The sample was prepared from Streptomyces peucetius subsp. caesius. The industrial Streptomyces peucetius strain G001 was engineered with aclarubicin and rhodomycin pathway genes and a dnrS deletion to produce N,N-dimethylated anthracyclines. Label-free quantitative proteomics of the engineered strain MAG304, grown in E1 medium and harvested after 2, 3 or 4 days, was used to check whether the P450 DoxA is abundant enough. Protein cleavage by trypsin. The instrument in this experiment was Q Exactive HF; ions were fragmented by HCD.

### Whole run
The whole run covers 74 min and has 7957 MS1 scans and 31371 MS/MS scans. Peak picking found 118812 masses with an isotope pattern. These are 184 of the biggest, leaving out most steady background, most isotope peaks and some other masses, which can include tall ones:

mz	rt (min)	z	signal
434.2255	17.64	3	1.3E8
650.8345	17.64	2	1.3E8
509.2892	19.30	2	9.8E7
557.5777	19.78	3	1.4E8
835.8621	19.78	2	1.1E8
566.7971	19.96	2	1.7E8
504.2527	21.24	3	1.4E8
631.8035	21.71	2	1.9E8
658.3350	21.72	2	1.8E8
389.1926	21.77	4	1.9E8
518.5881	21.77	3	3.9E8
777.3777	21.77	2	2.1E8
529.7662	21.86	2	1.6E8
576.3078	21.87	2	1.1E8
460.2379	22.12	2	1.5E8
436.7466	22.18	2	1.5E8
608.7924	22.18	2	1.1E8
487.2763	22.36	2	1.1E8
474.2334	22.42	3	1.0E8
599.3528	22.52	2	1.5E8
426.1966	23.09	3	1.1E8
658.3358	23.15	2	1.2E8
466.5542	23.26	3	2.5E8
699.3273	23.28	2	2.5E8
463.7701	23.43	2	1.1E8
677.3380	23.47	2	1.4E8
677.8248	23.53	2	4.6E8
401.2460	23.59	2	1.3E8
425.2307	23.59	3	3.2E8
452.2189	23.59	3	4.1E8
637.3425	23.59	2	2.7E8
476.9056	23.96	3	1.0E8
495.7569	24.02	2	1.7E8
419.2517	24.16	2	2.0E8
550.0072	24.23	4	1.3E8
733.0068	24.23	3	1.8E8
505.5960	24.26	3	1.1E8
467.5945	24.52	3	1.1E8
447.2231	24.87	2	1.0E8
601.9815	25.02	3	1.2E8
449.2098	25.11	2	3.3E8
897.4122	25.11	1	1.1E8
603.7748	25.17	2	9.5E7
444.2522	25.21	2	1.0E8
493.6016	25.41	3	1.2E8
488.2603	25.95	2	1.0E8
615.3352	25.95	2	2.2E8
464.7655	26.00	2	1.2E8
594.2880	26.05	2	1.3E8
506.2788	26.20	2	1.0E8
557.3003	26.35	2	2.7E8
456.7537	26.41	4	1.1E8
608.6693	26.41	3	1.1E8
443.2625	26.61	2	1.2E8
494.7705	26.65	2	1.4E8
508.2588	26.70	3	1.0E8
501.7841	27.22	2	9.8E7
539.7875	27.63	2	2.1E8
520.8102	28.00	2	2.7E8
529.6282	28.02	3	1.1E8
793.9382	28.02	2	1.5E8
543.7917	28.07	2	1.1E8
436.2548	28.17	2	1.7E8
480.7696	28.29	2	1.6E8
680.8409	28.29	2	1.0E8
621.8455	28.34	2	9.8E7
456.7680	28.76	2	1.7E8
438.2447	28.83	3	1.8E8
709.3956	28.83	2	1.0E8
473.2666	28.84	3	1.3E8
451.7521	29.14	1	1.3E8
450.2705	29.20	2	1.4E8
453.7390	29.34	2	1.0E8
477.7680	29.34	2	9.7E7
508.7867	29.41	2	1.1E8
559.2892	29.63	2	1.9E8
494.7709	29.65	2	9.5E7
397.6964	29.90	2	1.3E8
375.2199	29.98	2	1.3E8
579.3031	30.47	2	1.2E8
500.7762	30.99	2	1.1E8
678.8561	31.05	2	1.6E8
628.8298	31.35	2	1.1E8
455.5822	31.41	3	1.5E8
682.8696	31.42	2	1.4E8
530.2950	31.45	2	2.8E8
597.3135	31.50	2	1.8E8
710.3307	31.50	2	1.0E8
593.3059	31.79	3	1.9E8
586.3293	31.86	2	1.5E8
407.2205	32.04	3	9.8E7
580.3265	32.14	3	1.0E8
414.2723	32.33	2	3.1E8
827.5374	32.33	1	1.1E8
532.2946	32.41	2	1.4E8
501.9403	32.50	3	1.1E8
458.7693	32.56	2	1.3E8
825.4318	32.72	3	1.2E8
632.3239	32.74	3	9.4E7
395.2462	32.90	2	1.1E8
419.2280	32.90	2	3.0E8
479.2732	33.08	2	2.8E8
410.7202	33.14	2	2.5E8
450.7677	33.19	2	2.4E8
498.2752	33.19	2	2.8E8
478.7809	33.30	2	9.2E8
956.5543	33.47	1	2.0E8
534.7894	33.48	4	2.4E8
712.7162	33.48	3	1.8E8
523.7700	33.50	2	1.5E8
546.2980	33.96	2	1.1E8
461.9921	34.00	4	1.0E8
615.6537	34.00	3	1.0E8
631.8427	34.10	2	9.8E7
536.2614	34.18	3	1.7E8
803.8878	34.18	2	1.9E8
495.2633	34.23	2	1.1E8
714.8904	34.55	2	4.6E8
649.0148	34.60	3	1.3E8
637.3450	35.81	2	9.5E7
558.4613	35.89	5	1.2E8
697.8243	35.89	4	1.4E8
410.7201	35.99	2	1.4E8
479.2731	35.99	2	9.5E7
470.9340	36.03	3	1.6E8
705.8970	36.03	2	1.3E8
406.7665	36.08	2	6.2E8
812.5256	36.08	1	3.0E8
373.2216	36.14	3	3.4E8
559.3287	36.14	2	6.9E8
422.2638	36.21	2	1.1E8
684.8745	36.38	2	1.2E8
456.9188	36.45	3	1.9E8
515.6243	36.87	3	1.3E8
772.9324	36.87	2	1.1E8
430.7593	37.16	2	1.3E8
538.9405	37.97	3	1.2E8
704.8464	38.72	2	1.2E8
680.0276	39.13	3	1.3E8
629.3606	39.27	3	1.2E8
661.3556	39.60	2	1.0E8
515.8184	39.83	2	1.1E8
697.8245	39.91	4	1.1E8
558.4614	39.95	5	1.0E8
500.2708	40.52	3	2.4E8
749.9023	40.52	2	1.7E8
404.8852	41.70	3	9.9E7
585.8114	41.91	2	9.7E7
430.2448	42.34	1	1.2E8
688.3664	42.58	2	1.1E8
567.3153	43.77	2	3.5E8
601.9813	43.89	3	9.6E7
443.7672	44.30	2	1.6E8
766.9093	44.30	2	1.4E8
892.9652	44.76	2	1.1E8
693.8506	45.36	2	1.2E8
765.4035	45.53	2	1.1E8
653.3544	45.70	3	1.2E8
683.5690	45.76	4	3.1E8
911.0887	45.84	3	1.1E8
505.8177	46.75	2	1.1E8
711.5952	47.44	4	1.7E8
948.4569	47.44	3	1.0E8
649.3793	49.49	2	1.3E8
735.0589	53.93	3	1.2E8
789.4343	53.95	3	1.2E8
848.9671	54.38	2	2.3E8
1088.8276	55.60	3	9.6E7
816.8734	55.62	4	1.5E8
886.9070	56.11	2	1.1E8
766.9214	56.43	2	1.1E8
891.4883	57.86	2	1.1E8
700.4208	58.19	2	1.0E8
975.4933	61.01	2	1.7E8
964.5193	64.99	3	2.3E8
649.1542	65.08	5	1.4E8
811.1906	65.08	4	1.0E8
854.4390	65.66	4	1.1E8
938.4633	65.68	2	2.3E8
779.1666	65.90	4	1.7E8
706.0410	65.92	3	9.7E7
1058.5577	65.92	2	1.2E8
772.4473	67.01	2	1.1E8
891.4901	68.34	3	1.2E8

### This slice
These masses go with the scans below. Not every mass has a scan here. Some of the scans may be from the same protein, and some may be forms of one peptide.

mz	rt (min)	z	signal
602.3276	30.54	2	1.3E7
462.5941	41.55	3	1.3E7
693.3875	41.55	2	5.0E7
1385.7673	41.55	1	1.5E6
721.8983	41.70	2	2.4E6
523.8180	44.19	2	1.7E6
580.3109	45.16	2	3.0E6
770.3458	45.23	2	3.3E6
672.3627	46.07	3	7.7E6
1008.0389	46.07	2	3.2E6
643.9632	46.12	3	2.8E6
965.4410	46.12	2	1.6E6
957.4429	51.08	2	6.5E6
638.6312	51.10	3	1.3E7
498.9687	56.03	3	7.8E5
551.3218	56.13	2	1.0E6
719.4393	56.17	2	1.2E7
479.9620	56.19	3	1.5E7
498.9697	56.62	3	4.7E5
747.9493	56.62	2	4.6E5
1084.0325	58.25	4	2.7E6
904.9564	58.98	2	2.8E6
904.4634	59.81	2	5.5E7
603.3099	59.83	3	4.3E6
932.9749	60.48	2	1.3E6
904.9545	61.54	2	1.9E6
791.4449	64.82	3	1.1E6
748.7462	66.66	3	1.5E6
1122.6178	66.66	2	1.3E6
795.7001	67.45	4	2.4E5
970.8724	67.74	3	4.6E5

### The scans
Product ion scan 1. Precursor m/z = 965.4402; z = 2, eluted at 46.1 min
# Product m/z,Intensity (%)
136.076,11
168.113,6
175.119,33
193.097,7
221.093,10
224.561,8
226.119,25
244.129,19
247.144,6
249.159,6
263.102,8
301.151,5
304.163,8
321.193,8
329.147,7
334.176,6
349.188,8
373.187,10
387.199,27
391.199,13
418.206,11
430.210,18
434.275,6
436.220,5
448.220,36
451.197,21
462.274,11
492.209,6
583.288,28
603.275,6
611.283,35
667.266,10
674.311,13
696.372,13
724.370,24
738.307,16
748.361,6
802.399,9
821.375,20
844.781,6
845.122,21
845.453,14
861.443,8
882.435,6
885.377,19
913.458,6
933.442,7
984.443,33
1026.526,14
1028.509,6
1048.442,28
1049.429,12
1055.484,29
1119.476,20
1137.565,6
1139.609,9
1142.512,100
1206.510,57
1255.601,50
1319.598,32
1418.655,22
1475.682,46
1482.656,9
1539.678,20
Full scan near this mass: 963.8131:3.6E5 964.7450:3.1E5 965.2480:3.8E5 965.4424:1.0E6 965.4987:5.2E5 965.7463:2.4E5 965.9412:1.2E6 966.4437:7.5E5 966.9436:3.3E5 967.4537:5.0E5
Candidate: FDKGYISAYFATDM(+15.99)ER
Estimated probability: 99%
Alternatives: none found
Source protein: Chaperonin GroEL (groL, A0ABY6I7C9)
Ions assigned:
136.076: imm. Y
175.119: y1
193.097: int. GY-CO
221.093: int. GY
244.129: int. DK
263.102: b2
301.151: int. DKG
304.163: y2
334.176: int. GYI
349.188: int. KGY
373.187: b3-H2O
387.199: y3-CH4SO
391.199: b3
430.210: b4-H2O
448.220: b4
451.197: y3
462.274: int. KGYI
583.288: a5
603.275: y5-CH4SO
611.283: b5
667.266: y5
674.311: b12-NH3^2+
696.372: a6
724.370: b6
738.307: y6
821.375: y7-CH4SO
882.435: b8
885.377: y7
933.442: p-CH4SO^2+
984.443: y8-CH4SO
1048.442: y8
1055.484: y9-CH4SO
1119.476: y9
1142.512: y10-CH4SO
1206.510: y10
1255.601: y11-CH4SO
1319.598: y11
1418.655: y12-CH4SO
1475.682: y13-CH4SO
1482.656: y12
1539.678: y13

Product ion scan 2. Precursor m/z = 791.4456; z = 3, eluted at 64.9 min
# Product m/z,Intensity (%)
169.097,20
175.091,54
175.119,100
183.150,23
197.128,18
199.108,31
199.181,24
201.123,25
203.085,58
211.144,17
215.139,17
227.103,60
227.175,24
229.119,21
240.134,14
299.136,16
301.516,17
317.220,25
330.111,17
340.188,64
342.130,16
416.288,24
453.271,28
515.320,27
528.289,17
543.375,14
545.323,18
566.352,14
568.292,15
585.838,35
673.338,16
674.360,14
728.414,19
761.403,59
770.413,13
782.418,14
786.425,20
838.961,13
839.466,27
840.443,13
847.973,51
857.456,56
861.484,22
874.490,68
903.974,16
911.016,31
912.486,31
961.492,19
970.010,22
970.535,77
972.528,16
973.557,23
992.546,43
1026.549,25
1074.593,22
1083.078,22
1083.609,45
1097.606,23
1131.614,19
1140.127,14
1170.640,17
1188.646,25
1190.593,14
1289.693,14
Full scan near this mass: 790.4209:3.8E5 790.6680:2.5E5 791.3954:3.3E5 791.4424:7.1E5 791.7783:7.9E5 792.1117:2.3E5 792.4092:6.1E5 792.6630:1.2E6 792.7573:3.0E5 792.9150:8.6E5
Candidate: KAMLNDIAILTGGTVISEEVGLK
Estimated probability: 99%
Alternatives: none found
Source protein: Chaperonin GroEL (groL, A0ABY6I7C9)
Ions assigned:
317.220: y3
416.288: y4
545.323: y5
673.338: b6
674.360: y6
761.403: y7
786.425: b7
840.443: b8-NH3
857.456: b8
874.490: y8
970.010: b19-H2O^2+
970.535: b9
973.557: y9
1074.593: y10
1083.609: b10
1131.614: y11
1170.640: y12-H2O
1188.646: y12
1289.693: y13

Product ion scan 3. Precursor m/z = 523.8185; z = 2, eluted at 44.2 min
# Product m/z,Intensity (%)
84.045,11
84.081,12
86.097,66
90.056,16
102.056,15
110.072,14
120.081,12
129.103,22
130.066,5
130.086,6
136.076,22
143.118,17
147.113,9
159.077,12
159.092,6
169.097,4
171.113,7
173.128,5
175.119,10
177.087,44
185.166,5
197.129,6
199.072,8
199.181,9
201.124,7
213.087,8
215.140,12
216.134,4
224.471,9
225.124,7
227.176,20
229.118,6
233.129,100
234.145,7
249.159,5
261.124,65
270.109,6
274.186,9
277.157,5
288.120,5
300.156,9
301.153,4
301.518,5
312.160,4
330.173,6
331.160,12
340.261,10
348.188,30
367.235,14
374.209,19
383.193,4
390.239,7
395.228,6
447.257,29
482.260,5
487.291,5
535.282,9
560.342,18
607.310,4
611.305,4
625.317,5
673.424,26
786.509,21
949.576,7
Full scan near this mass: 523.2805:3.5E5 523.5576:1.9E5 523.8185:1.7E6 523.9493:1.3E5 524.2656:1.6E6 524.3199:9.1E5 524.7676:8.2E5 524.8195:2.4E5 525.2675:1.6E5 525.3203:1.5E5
Candidate: PYILIVNSK
Estimated probability: 99%
Alternatives: none found
Source protein: Chaperonin GroEL (groL, A0ABY6I7C9)
Ions assigned:
84.081: imm. K-NH3
86.097: imm. L/I
129.103: y1-H2O
130.086: y1-NH3
136.076: imm. Y
147.113: y1
199.181: int. IL-CO
216.134: y2-H2O
227.176: int. IL
233.129: a2
234.145: y2
249.159: int. YI-CO
261.124: b2
277.157: int. YI
301.153: int. VNS
331.160: y3-NH3
340.261: int. ILI
348.188: y3
374.209: b3
390.239: int. YIL
447.257: y4
487.291: b4
560.342: y5
673.424: y6
786.509: y7
949.576: y8

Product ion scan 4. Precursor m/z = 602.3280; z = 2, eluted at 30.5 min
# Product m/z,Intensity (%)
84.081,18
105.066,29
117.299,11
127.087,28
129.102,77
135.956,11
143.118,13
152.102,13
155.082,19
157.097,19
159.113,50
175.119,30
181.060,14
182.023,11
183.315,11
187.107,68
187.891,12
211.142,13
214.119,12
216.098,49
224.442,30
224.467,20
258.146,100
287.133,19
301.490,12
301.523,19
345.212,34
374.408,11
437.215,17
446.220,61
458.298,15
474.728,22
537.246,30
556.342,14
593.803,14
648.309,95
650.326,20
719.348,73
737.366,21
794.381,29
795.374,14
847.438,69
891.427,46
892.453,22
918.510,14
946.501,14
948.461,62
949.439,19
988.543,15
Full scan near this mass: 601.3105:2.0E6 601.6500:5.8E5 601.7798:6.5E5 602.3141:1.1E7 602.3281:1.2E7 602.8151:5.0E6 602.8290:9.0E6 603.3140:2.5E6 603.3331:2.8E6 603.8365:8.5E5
Candidate: SVAVKAPGFGDR
Estimated probability: 99%
Alternatives: none found
Source protein: Chaperonin GroEL (groL, A0ABY6I7C9)
Ions assigned:
84.081: imm. K-NH3
159.113: a2
175.119: y1
187.107: b2
258.146: b3
556.342: b6
593.803: p-NH3^2+
648.309: y6
719.348: y7
847.438: y8
946.501: y9
Probable second peptide in the scan: VGVGPGSIC(+57.02)TTR (2+, m/z 602.31): b2 157.097, y4 537.246, y5 650.326, y7 794.381, y8 891.427

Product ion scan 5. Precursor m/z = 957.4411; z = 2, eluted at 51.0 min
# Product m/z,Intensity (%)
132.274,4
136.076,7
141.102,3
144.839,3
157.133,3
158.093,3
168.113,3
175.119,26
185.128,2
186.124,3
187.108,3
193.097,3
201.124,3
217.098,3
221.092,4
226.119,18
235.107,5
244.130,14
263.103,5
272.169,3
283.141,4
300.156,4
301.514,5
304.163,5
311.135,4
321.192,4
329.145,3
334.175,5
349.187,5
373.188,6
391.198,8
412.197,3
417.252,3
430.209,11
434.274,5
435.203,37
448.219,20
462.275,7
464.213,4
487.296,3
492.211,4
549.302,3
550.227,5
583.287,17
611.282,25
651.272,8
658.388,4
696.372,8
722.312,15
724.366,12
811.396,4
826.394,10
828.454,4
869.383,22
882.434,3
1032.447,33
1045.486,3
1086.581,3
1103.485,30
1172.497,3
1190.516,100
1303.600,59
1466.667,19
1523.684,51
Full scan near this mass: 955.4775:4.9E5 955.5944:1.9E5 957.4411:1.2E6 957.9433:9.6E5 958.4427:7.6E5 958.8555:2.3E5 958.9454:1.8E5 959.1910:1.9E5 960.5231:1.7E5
Relative to scan 1, this peptide measures about 16.00 Da lighter. The peaks in common include scan 1's b2, b3, b4, b5, b6, b8, y1 and y2. Moved by the same mass: that scan's y3 to 435.203, y5 to 651.272, y6 to 722.312, y7 to 869.383, y8 to 1032.447.
Candidate: FDKGYISAYFATDMER
Estimated probability: 99%
Alternatives: none found
Source protein: Chaperonin GroEL (groL, A0ABY6I7C9)
Ions assigned:
136.076: imm. Y
158.093: y1-NH3
175.119: y1
186.124: int. KG
193.097: int. GY-CO
201.124: int. IS
221.092: int. GY
235.107: a2
244.130: int. DK
263.103: b2
304.163: y2
334.175: int. GYI
349.187: int. KGY
373.188: b3-H2O
391.198: b3
430.209: b4-H2O
435.203: y3
448.219: b4
464.213: int. DKGY
550.227: y4
583.287: a5
611.282: b5
651.272: y5
696.372: a6
722.312: y6
724.366: b6
811.396: b7
826.394: y14^2+
869.383: y7
882.434: b8
1032.447: y8
1103.485: y9
1172.497: y10-H2O
1190.516: y10
1303.600: y11
1466.667: y12
1523.684: y13

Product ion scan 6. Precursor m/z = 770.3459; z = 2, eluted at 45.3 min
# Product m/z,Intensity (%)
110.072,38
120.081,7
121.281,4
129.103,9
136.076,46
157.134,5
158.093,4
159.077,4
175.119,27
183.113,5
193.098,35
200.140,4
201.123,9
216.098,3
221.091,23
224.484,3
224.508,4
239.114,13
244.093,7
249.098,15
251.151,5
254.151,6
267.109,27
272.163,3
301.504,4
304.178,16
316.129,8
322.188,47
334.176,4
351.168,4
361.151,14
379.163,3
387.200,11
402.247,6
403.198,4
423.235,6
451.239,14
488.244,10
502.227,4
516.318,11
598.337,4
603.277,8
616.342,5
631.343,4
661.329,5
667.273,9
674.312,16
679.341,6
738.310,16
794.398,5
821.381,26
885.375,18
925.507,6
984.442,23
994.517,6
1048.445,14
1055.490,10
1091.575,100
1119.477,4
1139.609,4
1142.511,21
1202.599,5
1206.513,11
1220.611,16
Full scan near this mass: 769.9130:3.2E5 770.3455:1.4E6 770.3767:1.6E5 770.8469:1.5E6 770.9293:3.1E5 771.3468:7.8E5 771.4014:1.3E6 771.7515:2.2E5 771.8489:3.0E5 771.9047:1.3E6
Relative to scan 1, the neutral mass is about 390.19 Da lighter. The peaks in common include scan 1's y1, y5, y6, y7, y8, y9 and y10. Shifted by that mass: that scan's b5 to 221.091 (b2 here), b6 to 334.176 (b3 here).
Candidate: GYISAYFATDM(+15.99)ER
Estimated probability: 99%
Alternatives: none found
Source protein: Chaperonin GroEL (groL, A0ABY6I7C9)
Ions assigned:
120.081: imm. F
136.076: imm. Y
158.093: y1-NH3
175.119: y1
193.098: a2
221.091: b2
254.151: int. ISA-H2O
272.163: int. ISA
334.176: b3
361.151: y6-NH3^2+
387.200: y3-CH4SO
403.198: b4-H2O
502.227: y4-CH4SO
603.277: y5-CH4SO
667.273: y5
674.312: y6-CH4SO
738.310: y6
821.381: y7-CH4SO
885.375: y7
984.442: y8-CH4SO
1048.445: y8
1119.477: y9
1142.511: y10-CH4SO
1206.513: y10

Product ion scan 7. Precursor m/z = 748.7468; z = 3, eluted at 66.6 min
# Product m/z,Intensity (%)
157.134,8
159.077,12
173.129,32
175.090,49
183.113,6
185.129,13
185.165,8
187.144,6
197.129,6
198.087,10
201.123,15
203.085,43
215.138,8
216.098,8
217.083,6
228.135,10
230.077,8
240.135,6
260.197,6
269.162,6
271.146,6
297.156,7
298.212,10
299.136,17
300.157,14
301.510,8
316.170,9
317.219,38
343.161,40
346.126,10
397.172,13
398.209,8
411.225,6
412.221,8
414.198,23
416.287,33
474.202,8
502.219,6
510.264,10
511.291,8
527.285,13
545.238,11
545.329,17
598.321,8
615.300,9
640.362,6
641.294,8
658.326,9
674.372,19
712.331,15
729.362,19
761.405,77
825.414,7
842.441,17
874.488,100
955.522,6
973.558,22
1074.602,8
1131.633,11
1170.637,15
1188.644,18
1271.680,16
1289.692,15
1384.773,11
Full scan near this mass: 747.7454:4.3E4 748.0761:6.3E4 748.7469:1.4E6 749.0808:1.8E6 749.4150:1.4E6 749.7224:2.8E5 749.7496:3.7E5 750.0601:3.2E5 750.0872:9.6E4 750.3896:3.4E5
Compared with scan 2, the neutral mass is about 128.10 Da lighter. Shared peaks include scan 2's y6, y7, y8, y9, y10, y11, y12 and y13. Shifted by that mass: that scan's b6 to 545.238 (b5 here), b7 to 658.326 (b6 here), b8 to 729.362 (b7 here), b9 to 842.441 (b8 here), b10 to 955.522 (b9 here).
Candidate: AMLNDIAILTGGTVISEEVGLK
Estimated probability: 99%
Alternatives: none found
Source protein: Chaperonin GroEL (groL, A0ABY6I7C9)
Ions assigned:
157.134: int. IA-CO
159.077: int. TG
173.129: int. TV-CO
175.090: a2
183.113: int. TV-H2O
185.129: int. IA
187.144: int. LT-CO
197.129: int. LT-H2O
198.087: int. TGG-H2O
201.123: int. TV
203.085: b2
215.138: int. LT
216.098: int. TGG
217.083: int. SE
228.135: int. LN
230.077: int. ND
260.197: y2
298.212: int. IAI
300.157: int. DIA
316.170: b3
317.219: y3
343.161: int. LND
346.126: int. SEE
414.198: int. NDIA
416.287: y4
474.202: int. MLND
545.238: b5
545.329: y5
641.294: b6-NH3
658.326: b6
674.372: y6
712.331: b7-NH3
729.362: b7
761.405: y7
825.414: b8-NH3
842.441: b8
874.488: y8
955.522: b9
973.558: y9
1074.602: y10
1131.633: y11
1170.637: b12
1188.644: y12
1271.680: b13
1289.692: y13
1384.773: y14-H2O

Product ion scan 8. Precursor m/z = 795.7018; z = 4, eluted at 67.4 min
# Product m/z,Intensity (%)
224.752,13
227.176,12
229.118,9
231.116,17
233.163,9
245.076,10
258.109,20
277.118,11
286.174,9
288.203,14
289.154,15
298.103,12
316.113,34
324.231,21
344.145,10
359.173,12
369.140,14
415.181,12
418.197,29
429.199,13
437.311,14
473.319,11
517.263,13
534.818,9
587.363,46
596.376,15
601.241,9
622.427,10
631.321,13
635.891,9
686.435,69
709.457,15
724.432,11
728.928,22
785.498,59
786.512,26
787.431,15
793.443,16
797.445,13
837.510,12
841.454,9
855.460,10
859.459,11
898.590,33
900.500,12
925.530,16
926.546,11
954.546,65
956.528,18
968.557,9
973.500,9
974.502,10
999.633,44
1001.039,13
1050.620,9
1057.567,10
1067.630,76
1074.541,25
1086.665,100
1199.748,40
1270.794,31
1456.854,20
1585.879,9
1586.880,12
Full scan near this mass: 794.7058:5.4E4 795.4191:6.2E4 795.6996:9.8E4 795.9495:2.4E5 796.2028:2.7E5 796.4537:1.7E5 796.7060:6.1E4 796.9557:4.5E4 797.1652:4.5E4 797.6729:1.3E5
Candidate: VMQSGKPLLIIAEDVEGEALSTLVVNK(+57.02)IR
Estimated probability: 90%
Alternatives: none found
Source protein: Chaperonin GroEL (groL, A0ABY6I7C9)
Ions assigned:
227.176: int. LL
229.118: int. VE
231.116: b2
245.076: int. ED
258.109: int. GEA
288.203: y2
298.103: int. AED-H2O
316.113: int. AED
324.231: int. PLL
344.145: int. EDV
359.173: b3
415.181: int. AEDV
429.199: int. IAED
437.311: int. PLLI
473.319: y3
587.363: y4
631.321: b6
635.891: y11^2+
686.435: y5
728.928: y13^2+
785.498: y6
793.443: y14^2+
841.454: b8
898.590: y7
900.500: y16^2+
926.546: a9
954.546: b9
999.633: y8
1050.620: b10-NH3
1067.630: b10
1086.665: y9
1199.748: y10
1270.794: y11
1456.854: y13
1585.879: y14
1586.880: y14 13C

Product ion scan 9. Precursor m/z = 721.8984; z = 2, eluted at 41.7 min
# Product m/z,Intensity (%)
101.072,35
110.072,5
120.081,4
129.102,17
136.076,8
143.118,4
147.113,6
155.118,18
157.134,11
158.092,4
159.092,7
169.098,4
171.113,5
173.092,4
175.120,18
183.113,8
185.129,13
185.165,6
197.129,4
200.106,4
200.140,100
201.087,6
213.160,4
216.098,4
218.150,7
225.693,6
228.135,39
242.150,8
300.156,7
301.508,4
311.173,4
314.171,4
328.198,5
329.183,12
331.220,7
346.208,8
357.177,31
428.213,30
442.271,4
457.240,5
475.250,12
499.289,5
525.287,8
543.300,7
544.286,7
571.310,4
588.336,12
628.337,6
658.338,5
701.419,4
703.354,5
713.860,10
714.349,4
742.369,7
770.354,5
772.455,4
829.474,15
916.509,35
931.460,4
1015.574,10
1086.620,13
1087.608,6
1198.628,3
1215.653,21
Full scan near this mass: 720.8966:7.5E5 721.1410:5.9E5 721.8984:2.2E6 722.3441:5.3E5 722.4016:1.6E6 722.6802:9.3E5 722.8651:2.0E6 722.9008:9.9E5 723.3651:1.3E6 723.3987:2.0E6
Candidate: (+57.02)-AVEAVSGALLEQAK
Estimated probability: 70%
Alternatives: none found
Source protein: Chaperonin GroEL (groL, A0ABY6I7C9), if the peptide is right
Ions assigned:
101.072: a1
129.102: y1-H2O
143.118: int. AV-CO
147.113: y1
157.134: int. AL-CO
171.113: int. AV
173.092: int. EA-CO
185.129: int. AL
200.140: a2
201.087: int. EA
216.098: int. SGA
218.150: y2
228.135: b2
242.150: int. GAL
300.156: int. VEA
328.198: y3-H2O
329.183: a3
346.208: y3
357.177: b3
428.213: b4
457.240: y4-H2O
475.250: y4
499.289: y10-H2O^2+
571.310: y5-NH3
588.336: y5
701.419: y6
742.369: b8
772.455: y7
829.474: y8
916.509: y9
1015.574: y10
1086.620: y11
1198.628: y12-NH3
1215.653: y12

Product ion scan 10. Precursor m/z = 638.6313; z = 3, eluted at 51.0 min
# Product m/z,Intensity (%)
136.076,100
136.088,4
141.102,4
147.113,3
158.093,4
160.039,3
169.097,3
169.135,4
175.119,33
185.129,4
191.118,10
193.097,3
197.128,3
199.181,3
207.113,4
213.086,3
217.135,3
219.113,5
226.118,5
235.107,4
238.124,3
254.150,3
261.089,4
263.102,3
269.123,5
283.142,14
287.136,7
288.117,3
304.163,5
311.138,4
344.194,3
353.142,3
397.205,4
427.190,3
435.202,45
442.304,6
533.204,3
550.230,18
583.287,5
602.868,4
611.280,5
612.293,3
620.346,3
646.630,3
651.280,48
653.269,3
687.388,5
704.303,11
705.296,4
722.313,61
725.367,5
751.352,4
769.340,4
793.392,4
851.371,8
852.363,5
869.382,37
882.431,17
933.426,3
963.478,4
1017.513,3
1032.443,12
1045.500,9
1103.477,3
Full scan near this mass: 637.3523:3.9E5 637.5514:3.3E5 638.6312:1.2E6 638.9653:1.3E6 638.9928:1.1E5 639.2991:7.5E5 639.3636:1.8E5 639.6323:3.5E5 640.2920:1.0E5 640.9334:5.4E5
Same neutral mass as scan 5, in a different charge state and at about the same time. Shared peaks include scan 5's y2, y3, y4, y5, y6, y7, y8 and y9.
Candidate: FDKGYISAYFATDMER
Estimated probability: 99%
Alternatives: none found
Source protein: Chaperonin GroEL (groL, A0ABY6I7C9)
Ions assigned:
136.076: imm. Y
158.093: y1-NH3
175.119: y1
191.118: int. FA-CO
219.113: int. FA
235.107: a2
261.089: int. ME
263.102: b2
283.142: int. YF-CO
287.136: y2-NH3
288.117: int. ATD
304.163: y2
311.138: int. YF
435.202: y3
533.204: y4-NH3
550.230: y4
583.287: a5
611.280: b5
651.280: y5
704.303: y6-H2O
722.313: y6
793.392: b7-H2O
851.371: y7-H2O
852.363: y7-NH3
869.382: y7
882.431: b8
1032.443: y8
1045.500: b9
1103.477: y9

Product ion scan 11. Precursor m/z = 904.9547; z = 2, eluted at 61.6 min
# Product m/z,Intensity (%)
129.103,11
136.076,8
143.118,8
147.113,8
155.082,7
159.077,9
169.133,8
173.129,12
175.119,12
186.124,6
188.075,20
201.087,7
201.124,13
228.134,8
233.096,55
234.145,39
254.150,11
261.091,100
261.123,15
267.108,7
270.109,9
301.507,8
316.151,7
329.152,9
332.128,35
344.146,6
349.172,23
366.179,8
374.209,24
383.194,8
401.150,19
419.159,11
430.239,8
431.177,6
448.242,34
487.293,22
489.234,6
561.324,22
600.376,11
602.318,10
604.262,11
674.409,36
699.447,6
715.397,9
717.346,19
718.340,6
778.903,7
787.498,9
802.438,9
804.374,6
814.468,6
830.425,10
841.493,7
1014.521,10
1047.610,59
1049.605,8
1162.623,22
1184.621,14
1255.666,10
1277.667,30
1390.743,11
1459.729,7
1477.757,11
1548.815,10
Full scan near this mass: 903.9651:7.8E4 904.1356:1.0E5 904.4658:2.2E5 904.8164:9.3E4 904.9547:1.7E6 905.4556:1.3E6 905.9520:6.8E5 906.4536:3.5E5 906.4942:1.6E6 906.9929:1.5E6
Compared with scan 3, the neutral mass is about 762.27 Da heavier. Recurring here: scan 3's y1 and y2. Shifted by that mass: scan 3's y7 to 1548.815 (y14 here).
Candidate: MEASLDDPYILIVN(+0.98)SK
Estimated probability: 99%
Alternatives: none found
Source protein: Chaperonin GroEL (groL, A0ABY6I7C9)
Ions assigned:
129.103: y1-H2O
136.076: imm. Y
147.113: y1
159.077: int. AS
173.129: int. SL-CO
201.087: int. EA
201.124: int. SL
233.096: a2
234.145: y2
261.091: b2
261.123: int. PY
316.151: int. SLD
332.128: b3
344.146: int. LDD
349.172: y3
374.209: int. PYI
401.150: b4-H2O
419.159: b4
431.177: int. SLDD
448.242: y4
487.293: int. PYIL
489.234: int. DPYI
561.324: y5
600.376: int. PYILI
674.409: y6
699.447: int. PYILIV
787.498: y7
830.425: y15-H2O^2+
1047.610: y9
1162.623: y10
1277.667: y11
1390.743: y12
1548.815: y14

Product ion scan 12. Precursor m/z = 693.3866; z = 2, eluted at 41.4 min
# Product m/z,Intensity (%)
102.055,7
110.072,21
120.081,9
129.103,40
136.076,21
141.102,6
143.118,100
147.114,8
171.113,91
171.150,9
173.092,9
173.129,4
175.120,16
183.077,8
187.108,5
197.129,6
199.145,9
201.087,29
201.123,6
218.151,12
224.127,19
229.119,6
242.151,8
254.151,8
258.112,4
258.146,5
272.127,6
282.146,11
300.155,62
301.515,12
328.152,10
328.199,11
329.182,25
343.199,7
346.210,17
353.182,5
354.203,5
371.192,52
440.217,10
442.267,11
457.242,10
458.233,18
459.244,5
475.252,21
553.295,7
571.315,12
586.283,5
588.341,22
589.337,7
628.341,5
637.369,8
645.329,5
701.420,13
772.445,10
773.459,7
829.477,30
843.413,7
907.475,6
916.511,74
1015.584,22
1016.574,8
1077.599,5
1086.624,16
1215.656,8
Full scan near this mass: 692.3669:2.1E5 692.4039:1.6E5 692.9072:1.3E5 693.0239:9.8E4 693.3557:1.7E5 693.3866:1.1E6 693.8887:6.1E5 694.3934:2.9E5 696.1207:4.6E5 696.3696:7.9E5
Candidate: AVEAVSGALLEQAK
Estimated probability: 99%
Alternatives: none found
Source protein: Chaperonin GroEL (groL, A0ABY6I7C9)
Ions assigned:
102.055: imm. E
129.103: y1-H2O
143.118: a2
147.114: y1
171.113: b2
173.092: int. EA-CO
183.077: int. EA-H2O
187.108: int. VS
201.087: int. EA
201.123: y2-NH3
218.151: y2
229.119: int. VE
242.151: int. GAL
258.146: int. AVS
282.146: b3-H2O
300.155: b3
328.199: y3-H2O
329.182: y3-NH3
343.199: a4
346.210: y3
353.182: b4-H2O
371.192: b4
457.242: y4-H2O
458.233: y4-NH3
475.252: y4
571.315: y5-NH3
588.341: y5
701.420: y6
772.445: y7
829.477: y8
916.511: y9
1015.584: y10
1086.624: y11
1215.656: y12

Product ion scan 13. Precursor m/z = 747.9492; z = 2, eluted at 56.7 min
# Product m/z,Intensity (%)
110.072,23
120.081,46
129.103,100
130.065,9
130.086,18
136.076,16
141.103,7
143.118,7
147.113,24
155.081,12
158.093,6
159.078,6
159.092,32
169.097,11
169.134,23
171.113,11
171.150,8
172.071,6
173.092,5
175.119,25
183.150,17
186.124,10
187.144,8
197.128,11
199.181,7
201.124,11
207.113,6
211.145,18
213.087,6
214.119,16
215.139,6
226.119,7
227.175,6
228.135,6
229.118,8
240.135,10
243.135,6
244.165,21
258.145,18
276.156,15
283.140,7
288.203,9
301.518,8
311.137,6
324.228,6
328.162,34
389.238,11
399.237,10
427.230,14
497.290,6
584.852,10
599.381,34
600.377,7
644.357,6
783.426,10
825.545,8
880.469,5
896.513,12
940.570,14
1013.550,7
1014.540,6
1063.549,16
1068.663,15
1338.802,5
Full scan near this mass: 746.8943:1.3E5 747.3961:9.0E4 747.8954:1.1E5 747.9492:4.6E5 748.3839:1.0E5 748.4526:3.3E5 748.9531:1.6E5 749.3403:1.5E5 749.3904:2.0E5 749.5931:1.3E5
Candidate: (+57.02)-VGNVKDLLPLLEK
Estimated probability: 85%
Alternatives: none found
Source protein: Chaperonin GroEL (groL, A0ABY6I7C9)
Ions assigned:
129.103: a1
130.086: y1-NH3
147.113: y1
172.071: int. GN
183.150: int. LP-CO
186.124: a2
199.181: int. LL-CO
201.124: int. DL-CO
211.145: int. LP
214.119: b2
215.139: int. LE-CO
227.175: int. LL
229.118: int. DL
243.135: int. LE
258.145: y2-H2O
276.156: y2
311.137: b3-NH3
324.228: int. LLP
328.162: b3
389.238: y3
399.237: a4
427.230: b4
497.290: b9^2+
599.381: y5
825.545: y7
896.513: b8
940.570: y8
1068.663: y9
1338.802: y12

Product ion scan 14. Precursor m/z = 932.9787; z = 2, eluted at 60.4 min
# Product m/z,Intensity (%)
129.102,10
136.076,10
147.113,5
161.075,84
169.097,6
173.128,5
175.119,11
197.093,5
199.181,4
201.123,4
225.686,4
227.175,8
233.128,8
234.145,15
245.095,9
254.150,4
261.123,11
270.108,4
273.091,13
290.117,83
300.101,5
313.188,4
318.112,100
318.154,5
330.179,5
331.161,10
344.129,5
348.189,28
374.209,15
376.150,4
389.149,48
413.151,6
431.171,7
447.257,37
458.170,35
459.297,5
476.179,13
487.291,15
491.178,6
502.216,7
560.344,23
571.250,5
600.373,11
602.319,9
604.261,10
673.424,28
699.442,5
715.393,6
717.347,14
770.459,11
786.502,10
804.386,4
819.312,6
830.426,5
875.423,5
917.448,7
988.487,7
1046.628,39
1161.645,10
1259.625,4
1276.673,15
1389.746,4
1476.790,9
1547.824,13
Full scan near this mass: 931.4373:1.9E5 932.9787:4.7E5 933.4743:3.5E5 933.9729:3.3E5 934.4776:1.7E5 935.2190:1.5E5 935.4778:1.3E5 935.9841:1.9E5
Against scan 3, this peptide measures about 818.32 Da heavier. Shared peaks include scan 3's y1, y2, y3, y4, y5, y6 and y7.
Candidate: (+57.02)-MEASLDDPYILIVNSK
Estimated probability: 55%
Alternatives: M(+57.02)EASLDDPYILIVNSK [10%]; ME(+57.02)ASLDDPYILIVNSK [5%]
Too few site-determining ions to place the modification firmly.
Source protein: Chaperonin GroEL (groL, A0ABY6I7C9), if the peptide is right
Ions assigned (first sequence):
129.102: y1-H2O
136.076: imm. Y
147.113: y1
161.075: a1
173.128: int. SL-CO
199.181: int. IL-CO
201.123: int. SL
227.175: int. IL
233.128: int. PY-CO
234.145: y2
261.123: int. PY
290.117: a2
300.101: b2-H2O
318.112: b2
330.179: y3-H2O
331.161: y3-NH3
348.189: y3
374.209: int. PYI
376.150: int. DPY
389.149: b3
447.257: y4
458.170: b4-H2O
476.179: b4
487.291: int. PYIL
491.178: int. DDPY
560.344: y5
571.250: b5-H2O
600.373: int. PYILI
673.424: y6
699.442: int. PYILIV
786.502: y7
819.312: b7
830.426: y15-NH3^2+
1046.628: y9
1161.645: y10
1276.673: y11
1389.746: y12
1476.790: y13
1547.824: y14

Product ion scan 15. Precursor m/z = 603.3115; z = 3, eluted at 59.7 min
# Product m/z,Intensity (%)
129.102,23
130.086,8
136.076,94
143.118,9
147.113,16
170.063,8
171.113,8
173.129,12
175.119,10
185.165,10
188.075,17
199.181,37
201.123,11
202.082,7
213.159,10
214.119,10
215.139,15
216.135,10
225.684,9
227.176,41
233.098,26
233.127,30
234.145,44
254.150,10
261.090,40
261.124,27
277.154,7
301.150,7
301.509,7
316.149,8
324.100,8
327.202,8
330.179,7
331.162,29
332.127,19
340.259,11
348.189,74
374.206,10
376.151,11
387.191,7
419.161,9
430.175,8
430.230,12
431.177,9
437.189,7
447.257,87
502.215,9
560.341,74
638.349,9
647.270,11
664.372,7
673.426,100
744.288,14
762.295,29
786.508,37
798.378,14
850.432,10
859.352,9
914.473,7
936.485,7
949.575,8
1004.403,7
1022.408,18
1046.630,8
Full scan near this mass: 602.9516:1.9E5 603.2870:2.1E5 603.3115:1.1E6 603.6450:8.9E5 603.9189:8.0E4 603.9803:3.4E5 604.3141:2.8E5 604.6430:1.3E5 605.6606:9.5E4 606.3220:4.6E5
Compared with scan 11, this peptide measures about 0.98 Da lighter. The peaks in common include that scan's b2, b3, b4, y1 and y2. Shifted by that mass: scan 11's y3 to 348.189, y4 to 447.257, y5 to 560.341, y6 to 673.426, y7 to 786.508.
Candidate: MEASLDDPYILIVNSK
Estimated probability: 99%
Alternatives: none found
Source protein: Chaperonin GroEL (groL, A0ABY6I7C9)
Ions assigned:
129.102: y1-H2O
130.086: y1-NH3
136.076: imm. Y
147.113: y1
173.129: int. SL-CO
185.165: int. IV-CO
199.181: int. IL-CO
201.123: int. SL
202.082: int. NS
213.159: int. IV
214.119: int. VN
216.135: y2-H2O
227.176: int. IL
233.098: a2
233.127: int. PY-CO
234.145: y2
261.090: b2
261.124: int. PY
277.154: int. YI
301.150: int. VNS
316.149: int. SLD
327.202: int. IVN
330.179: y3-H2O
331.162: y3-NH3
332.127: b3
340.259: int. ILI
348.189: y3
374.206: int. PYI
376.151: int. DPY
387.191: int. ASLD
419.161: b4
430.230: y4-NH3
431.177: int. SLDD
447.257: y4
560.341: y5
647.270: b6
673.426: y6
744.288: b7-H2O
762.295: b7
786.508: y7
859.352: b8
949.575: y8
1004.403: b9-H2O
1022.408: b9
1046.630: y9

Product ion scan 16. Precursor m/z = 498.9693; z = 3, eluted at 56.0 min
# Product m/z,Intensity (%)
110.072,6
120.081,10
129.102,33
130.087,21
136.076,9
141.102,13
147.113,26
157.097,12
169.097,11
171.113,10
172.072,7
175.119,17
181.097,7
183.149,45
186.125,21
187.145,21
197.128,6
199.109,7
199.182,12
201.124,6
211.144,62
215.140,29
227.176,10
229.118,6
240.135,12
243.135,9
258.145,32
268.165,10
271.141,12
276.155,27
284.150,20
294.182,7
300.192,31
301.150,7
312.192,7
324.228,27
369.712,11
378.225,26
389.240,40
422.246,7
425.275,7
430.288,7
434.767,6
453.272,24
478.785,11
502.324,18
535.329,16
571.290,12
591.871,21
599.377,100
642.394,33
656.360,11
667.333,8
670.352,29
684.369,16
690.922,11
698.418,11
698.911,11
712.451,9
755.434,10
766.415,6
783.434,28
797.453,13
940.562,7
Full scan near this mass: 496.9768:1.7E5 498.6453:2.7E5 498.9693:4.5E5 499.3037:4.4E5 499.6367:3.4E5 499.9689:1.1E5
The same neutral mass as scan 13, in a different charge state. A modification may sit on another residue here, which would move the fragments between the two sites. Shared peaks include that scan's y1, y2, y3, y5 and y8.
Candidate: VGNVK(+57.02)DLLPLLEK
Estimated probability: 70%
Alternatives: none found
Source protein: Chaperonin GroEL (groL, A0ABY6I7C9), if the peptide is right
Ions assigned:
129.102: a2
130.087: y1-NH3
147.113: y1
157.097: b2
258.145: y2-H2O
271.141: b3
276.155: y2
300.192: y5^2+
324.228: int. LLP
389.240: y3
453.272: int. PLLE
502.324: y4
599.377: y5
670.352: b6
698.418: y12^2+
766.415: b7-NH3
783.434: b7
940.562: y8

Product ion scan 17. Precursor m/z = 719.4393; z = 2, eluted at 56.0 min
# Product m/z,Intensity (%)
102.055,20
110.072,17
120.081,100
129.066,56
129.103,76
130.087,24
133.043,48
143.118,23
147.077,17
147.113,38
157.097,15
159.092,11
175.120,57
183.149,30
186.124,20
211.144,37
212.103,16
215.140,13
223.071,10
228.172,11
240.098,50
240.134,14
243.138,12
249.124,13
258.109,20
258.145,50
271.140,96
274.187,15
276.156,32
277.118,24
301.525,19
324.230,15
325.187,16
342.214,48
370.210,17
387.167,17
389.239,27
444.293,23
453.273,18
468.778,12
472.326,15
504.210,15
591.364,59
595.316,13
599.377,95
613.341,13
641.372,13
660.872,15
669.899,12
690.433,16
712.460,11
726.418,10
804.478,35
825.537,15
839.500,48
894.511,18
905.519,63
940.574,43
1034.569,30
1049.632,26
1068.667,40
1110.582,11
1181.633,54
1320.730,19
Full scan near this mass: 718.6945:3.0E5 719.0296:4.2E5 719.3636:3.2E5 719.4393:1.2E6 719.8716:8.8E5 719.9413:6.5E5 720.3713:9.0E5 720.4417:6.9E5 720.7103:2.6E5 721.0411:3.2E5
Relative to scan 13, this peptide measures about 57.02 Da lighter. The peaks in common include that scan's y1, y2, y3, y5, y7, y8 and y9. Moved by the same mass, divided by the ion's charge: that scan's b2 to 157.097, b3 to 271.140, b4 to 370.210, b8 to 839.500, b9^2+ to 468.778.
Candidate: VGNVKDLLPLLEK
Estimated probability: 99%
Alternatives: none found
Source protein: Chaperonin GroEL (groL, A0ABY6I7C9)
Ions assigned:
102.055: imm. E
129.103: a2
130.087: y1-NH3
147.113: y1
157.097: b2
258.145: y2-H2O
271.140: b3
276.156: y2
324.230: int. LLP
342.214: a4
370.210: b4
389.239: y3
453.273: int. PLLE
468.778: b9^2+
595.316: b6-H2O
599.377: y5
669.899: y12^2+
712.460: y6
726.418: b7
825.537: y7
839.500: b8
940.574: y8
1049.632: b10
1068.667: y9

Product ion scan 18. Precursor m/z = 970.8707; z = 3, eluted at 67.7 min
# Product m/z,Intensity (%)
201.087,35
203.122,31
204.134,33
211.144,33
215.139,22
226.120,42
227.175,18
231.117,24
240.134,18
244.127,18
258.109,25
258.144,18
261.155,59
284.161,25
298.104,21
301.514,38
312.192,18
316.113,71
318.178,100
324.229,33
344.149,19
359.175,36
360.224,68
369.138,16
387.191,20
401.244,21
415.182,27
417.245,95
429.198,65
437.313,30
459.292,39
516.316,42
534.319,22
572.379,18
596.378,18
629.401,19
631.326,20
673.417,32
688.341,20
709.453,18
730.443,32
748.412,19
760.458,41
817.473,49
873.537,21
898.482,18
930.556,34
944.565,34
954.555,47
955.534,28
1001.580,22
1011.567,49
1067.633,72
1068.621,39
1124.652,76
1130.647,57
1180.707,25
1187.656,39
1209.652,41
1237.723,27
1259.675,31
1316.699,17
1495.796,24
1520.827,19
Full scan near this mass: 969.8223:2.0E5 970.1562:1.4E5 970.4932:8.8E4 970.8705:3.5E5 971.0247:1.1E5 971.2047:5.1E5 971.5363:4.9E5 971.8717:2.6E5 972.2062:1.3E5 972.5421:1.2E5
Candidate: VMQSGKPLLIIAEDVEGE(+57.02)ALSTLVVNK
Estimated probability: 35%
Alternatives: VMQSGK(+57.02)PLLIIAEDVEGEALSTLVVNK [20%]; VMQSGKPLLIIAEDVE(+57.02)GEALSTLVVNK [15%]
Too few site-determining ions to place the modification firmly.
Source protein: Chaperonin GroEL (groL, A0ABY6I7C9), if the peptide is right
Ions assigned (first sequence):
203.122: a2
231.117: b2
244.127: y2-NH3
261.155: y2
298.104: int. AED-H2O
316.113: int. AED
324.229: int. PLL
359.175: b3
360.224: y3
415.182: int. AEDV
429.198: int. IAED
437.313: int. PLLI
459.292: y4
534.319: b10^2+
572.379: y5
631.326: b6
673.417: y6
748.412: b14^2+
760.458: y7
873.537: y8
944.565: y9
954.555: b9
1067.633: b10
1130.647: y10
1180.707: b11
1187.656: y11
1316.699: y12
1495.796: b14

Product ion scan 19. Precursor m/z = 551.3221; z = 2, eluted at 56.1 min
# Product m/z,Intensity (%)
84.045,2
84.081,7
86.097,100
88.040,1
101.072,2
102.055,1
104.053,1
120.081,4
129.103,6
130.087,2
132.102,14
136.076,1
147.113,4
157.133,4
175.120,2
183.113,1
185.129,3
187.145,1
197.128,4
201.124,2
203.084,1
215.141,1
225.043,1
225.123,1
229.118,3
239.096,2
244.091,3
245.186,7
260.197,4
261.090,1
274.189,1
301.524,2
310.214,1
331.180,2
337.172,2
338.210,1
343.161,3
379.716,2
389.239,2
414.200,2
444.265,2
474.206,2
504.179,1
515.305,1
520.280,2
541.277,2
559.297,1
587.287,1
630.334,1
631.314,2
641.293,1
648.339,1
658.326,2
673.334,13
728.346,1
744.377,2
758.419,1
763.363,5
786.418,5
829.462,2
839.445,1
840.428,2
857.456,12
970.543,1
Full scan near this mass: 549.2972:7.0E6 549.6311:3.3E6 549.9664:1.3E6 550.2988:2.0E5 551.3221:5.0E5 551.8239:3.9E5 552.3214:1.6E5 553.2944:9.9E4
Against scan 2, this peptide measures about 1270.69 Da lighter. Shared peaks include that scan's b6, b7, b8 and b9.
Candidate: KAMLNDIAIL
Estimated probability: 99%
Alternatives: none found
Source protein: Chaperonin GroEL (groL, A0ABY6I7C9)
Ions assigned:
84.081: imm. K-NH3
86.097: imm. L/I
88.040: imm. D
104.053: imm. M
132.102: y1
157.133: int. IA-CO
183.113: b2-NH3
185.129: int. IA
201.124: int. DI-CO
203.084: int. AM
229.118: int. DI
245.186: y2
331.180: b3
337.172: b6^2+
343.161: int. LND
414.200: int. NDIA
444.265: b4
474.206: int. MLND
541.277: b5-NH3
673.334: b6
758.419: a7
786.418: b7
829.462: a8
839.445: b8-H2O
840.428: b8-NH3
857.456: b8
970.543: b9

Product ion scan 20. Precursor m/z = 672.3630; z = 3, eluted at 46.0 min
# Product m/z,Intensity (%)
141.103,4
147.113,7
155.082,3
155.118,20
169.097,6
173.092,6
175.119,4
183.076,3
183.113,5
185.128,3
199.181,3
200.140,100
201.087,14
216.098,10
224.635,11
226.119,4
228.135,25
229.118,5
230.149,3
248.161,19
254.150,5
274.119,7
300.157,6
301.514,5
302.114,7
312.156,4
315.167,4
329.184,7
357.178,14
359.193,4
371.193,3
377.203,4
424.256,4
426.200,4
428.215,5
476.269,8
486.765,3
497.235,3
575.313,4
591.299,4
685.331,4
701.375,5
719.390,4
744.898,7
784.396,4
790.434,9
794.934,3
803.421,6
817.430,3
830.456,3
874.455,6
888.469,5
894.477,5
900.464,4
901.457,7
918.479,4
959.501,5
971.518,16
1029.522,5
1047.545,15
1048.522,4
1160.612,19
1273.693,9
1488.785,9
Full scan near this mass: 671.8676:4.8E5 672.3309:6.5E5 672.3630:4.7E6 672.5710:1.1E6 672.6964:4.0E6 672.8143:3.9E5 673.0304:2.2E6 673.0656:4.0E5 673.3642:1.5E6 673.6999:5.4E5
Candidate: (+57.02)-AVEAVSGALLEQAKDVETK
Estimated probability: 70%
Alternatives: none found
Source protein: Chaperonin GroEL (groL, A0ABY6I7C9), if the peptide is right
Ions assigned:
147.113: y1
173.092: int. EA-CO
183.076: int. EA-H2O
185.128: int. AL
200.140: a2
201.087: int. EA
216.098: int. SGA
228.135: b2
229.118: int. VE
230.149: y2-H2O
248.161: y2
300.157: int. VEA
315.167: int. AKD
329.184: a3
357.178: b3
359.193: y3-H2O
371.193: int. LEQ
377.203: y3
428.215: b4
476.269: y4
591.299: y5
701.375: y13^2+
719.390: y6
744.898: y14^2+
790.434: y7
894.477: y17^2+
900.464: y8-H2O
901.457: y8-NH3
918.479: y8
1029.522: y9-H2O
1047.545: y9
1160.612: y10
1273.693: y11
1488.785: y14

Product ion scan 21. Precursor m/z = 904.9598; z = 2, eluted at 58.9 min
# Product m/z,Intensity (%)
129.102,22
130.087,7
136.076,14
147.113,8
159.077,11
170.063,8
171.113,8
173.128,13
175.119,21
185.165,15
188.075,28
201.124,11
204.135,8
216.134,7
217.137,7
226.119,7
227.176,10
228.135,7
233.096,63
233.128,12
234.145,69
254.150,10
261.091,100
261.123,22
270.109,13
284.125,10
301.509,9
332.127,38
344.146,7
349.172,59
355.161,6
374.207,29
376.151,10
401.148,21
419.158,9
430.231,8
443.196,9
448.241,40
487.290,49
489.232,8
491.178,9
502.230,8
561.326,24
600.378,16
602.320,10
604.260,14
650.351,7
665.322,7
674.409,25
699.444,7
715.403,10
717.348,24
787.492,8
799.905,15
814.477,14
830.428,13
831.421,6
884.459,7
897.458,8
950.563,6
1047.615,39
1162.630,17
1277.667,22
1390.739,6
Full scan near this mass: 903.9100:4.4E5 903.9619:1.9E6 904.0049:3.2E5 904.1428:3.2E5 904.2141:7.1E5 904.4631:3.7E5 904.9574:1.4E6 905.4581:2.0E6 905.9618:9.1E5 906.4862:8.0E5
Same precursor as scan 11, but 3 min earlier. Shared peaks include scan 11's y4, y5, y6, y7, y9, y10, y11 and y12.
Candidate: MEASLDDPYILIVN(+0.98)SK
Estimated probability: 99%
Alternatives: none found
Source protein: Chaperonin GroEL (groL, A0ABY6I7C9)
Ions assigned:
129.102: y1-H2O
130.087: y1-NH3
136.076: imm. Y
147.113: y1
159.077: int. AS
173.128: int. SL-CO
201.124: int. SL
216.134: y2-H2O
227.176: int. IL
233.096: a2
233.128: int. PY-CO
234.145: y2
261.091: b2
261.123: int. PY
332.127: b3
344.146: int. LDD
349.172: y3
374.207: int. PYI
376.151: int. DPY
401.148: b4-H2O
419.158: b4
430.231: y4-H2O
448.241: y4
487.290: int. PYIL
489.232: int. DPYI
491.178: int. DDPY
561.326: y5
600.378: int. PYILI
674.409: y6
699.444: int. PYILIV
787.492: y7
830.428: y15-H2O^2+
950.563: y8
1047.615: y9
1162.630: y10
1277.667: y11
1390.739: y12

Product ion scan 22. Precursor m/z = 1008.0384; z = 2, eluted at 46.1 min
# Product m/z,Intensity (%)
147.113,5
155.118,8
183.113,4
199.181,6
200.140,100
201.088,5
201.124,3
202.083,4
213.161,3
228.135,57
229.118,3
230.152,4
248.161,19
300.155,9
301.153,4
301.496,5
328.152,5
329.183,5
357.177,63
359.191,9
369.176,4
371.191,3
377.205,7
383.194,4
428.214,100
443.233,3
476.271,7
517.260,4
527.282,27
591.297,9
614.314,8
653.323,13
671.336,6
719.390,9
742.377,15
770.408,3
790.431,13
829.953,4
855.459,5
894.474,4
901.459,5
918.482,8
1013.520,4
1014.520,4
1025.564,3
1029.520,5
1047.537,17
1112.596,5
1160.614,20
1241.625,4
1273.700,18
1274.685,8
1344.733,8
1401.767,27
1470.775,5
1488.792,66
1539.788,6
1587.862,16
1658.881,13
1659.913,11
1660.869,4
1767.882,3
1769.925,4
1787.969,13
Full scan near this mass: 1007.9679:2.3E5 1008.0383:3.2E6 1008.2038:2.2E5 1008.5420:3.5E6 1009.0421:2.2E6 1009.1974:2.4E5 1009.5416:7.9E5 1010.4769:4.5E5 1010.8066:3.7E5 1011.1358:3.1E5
Candidate: (+57.02)-AVEAVSGALLEQAKDVETK
Estimated probability: 75%
Alternatives: none found
Source protein: Chaperonin GroEL (groL, A0ABY6I7C9), if the peptide is right
Ions assigned:
147.113: y1
200.140: a2
201.088: int. EA
201.124: int. VE-CO
228.135: b2
229.118: int. VE
230.152: y2-H2O
248.161: y2
300.155: int. VEA
329.183: a3
357.177: b3
359.191: y3-H2O
371.191: int. LEQ
377.205: y3
428.214: b4
476.271: y4
527.282: b5
591.297: y5
614.314: b6
653.323: b7-H2O
671.336: b7
719.390: y6
742.377: b8
770.408: b15^2+
790.431: y7
829.953: y16^2+
855.459: b9
894.474: y17^2+
901.459: y8-NH3
918.482: y8
1029.520: y9-H2O
1047.537: y9
1160.614: y10
1273.700: y11
1344.733: y12
1401.767: y13
1470.775: y14-H2O
1488.792: y14
1539.788: b15
1587.862: y15
1658.881: y16
1769.925: y17-H2O

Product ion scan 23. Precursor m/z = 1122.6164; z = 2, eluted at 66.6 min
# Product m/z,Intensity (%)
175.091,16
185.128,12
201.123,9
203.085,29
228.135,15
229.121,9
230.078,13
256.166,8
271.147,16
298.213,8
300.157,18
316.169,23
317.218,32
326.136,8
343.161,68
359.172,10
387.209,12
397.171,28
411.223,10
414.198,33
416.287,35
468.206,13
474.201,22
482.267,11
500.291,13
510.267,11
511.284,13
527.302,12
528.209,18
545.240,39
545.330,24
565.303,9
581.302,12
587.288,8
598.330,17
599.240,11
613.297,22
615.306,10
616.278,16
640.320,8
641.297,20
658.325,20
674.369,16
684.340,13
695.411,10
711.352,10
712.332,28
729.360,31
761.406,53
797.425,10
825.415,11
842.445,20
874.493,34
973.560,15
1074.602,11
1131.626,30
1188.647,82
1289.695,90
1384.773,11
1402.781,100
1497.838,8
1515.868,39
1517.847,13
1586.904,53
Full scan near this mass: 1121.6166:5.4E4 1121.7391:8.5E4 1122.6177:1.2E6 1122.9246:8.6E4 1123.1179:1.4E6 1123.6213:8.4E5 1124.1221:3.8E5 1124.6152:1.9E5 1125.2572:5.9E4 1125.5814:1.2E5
The same neutral mass as scan 7, in a different charge state and at about the same time. Shared peaks include scan 7's y6, y7, y8, y9, y10, y11, y12 and y13.
Candidate: AMLNDIAILTGGTVISEEVGLK
Estimated probability: 99%
Alternatives: none found
Source protein: Chaperonin GroEL (groL, A0ABY6I7C9)
Ions assigned:
175.091: a2
185.128: int. IA
201.123: int. TV
203.085: b2
228.135: int. LN
229.121: int. DI
230.078: int. ND
298.213: int. IAI
300.157: int. DIA
316.169: b3
317.218: y3
343.161: int. LND
414.198: int. NDIA
416.287: y4
474.201: int. MLND
528.209: b5-NH3
545.240: b5
545.330: y5
641.297: b6-NH3
658.325: b6
674.369: y6
711.352: b7-H2O
712.332: b7-NH3
729.360: b7
761.406: y7
825.415: b8-NH3
842.445: b8
874.493: y8
973.560: y9
1074.602: y10
1131.626: y11
1188.647: y12
1289.695: y13
1384.773: y14-H2O
1402.781: y14
1515.868: y15
1586.904: y16

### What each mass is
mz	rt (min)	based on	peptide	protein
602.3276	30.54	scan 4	SVAVKAPGFGDR	groL
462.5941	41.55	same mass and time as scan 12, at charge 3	AVEAVSGALLEQAK	groL
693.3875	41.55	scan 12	AVEAVSGALLEQAK	groL
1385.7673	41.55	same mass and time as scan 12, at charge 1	AVEAVSGALLEQAK	groL
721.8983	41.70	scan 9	(+57.02)-AVEAVSGALLEQAK (uncertain)	groL, if the peptide is right
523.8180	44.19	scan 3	PYILIVNSK	groL
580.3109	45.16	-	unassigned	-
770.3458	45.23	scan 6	GYISAYFATDM(+15.99)ER	groL
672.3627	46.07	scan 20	(+57.02)-AVEAVSGALLEQAKDVETK (uncertain)	groL, if the peptide is right
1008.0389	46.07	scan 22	(+57.02)-AVEAVSGALLEQAKDVETK (uncertain)	groL, if the peptide is right
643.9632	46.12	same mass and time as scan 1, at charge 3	FDKGYISAYFATDM(+15.99)ER	groL
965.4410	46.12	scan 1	FDKGYISAYFATDM(+15.99)ER	groL
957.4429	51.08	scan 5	FDKGYISAYFATDMER	groL
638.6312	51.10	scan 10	FDKGYISAYFATDMER	groL
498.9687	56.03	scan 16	VGNVK(+57.02)DLLPLLEK (uncertain)	groL, if the peptide is right
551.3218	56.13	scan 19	KAMLNDIAIL	groL
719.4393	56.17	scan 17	VGNVKDLLPLLEK	groL
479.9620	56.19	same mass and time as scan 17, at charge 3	VGNVKDLLPLLEK	groL
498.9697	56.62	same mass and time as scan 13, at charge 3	(+57.02)-VGNVKDLLPLLEK	groL
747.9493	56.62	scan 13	(+57.02)-VGNVKDLLPLLEK	groL
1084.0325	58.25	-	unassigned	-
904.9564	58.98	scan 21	MEASLDDPYILIVN(+0.98)SK	groL
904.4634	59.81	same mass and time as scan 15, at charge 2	MEASLDDPYILIVNSK	groL
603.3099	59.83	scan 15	MEASLDDPYILIVNSK	groL
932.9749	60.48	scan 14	(+57.02)-MEASLDDPYILIVNSK (uncertain)	groL, if the peptide is right
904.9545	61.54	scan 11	MEASLDDPYILIVN(+0.98)SK	groL
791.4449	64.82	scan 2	KAMLNDIAILTGGTVISEEVGLK	groL
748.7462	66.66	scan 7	AMLNDIAILTGGTVISEEVGLK	groL
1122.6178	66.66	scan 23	AMLNDIAILTGGTVISEEVGLK	groL
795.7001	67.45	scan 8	VMQSGKPLLIIAEDVEGEALSTLVVNK(+57.02)IR	groL
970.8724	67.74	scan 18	VMQSGKPLLIIAEDVEGE(+57.02)ALSTLVVNK (only a guess)	groL, if the peptide is right

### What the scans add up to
- Scans 1, 2, 3, 4, 5, 6, 7, 8, 10, 11, 12, 13, 15, 17, 19, 21 and 23: 11 peptides of Chaperonin GroEL (groL, A0ABY6I7C9). These scans cover residues 122-135, 193-266, 271-282 and 284-306 of its 540 residues. Scans 9, 14, 16, 18, 20 and 22 may belong here too.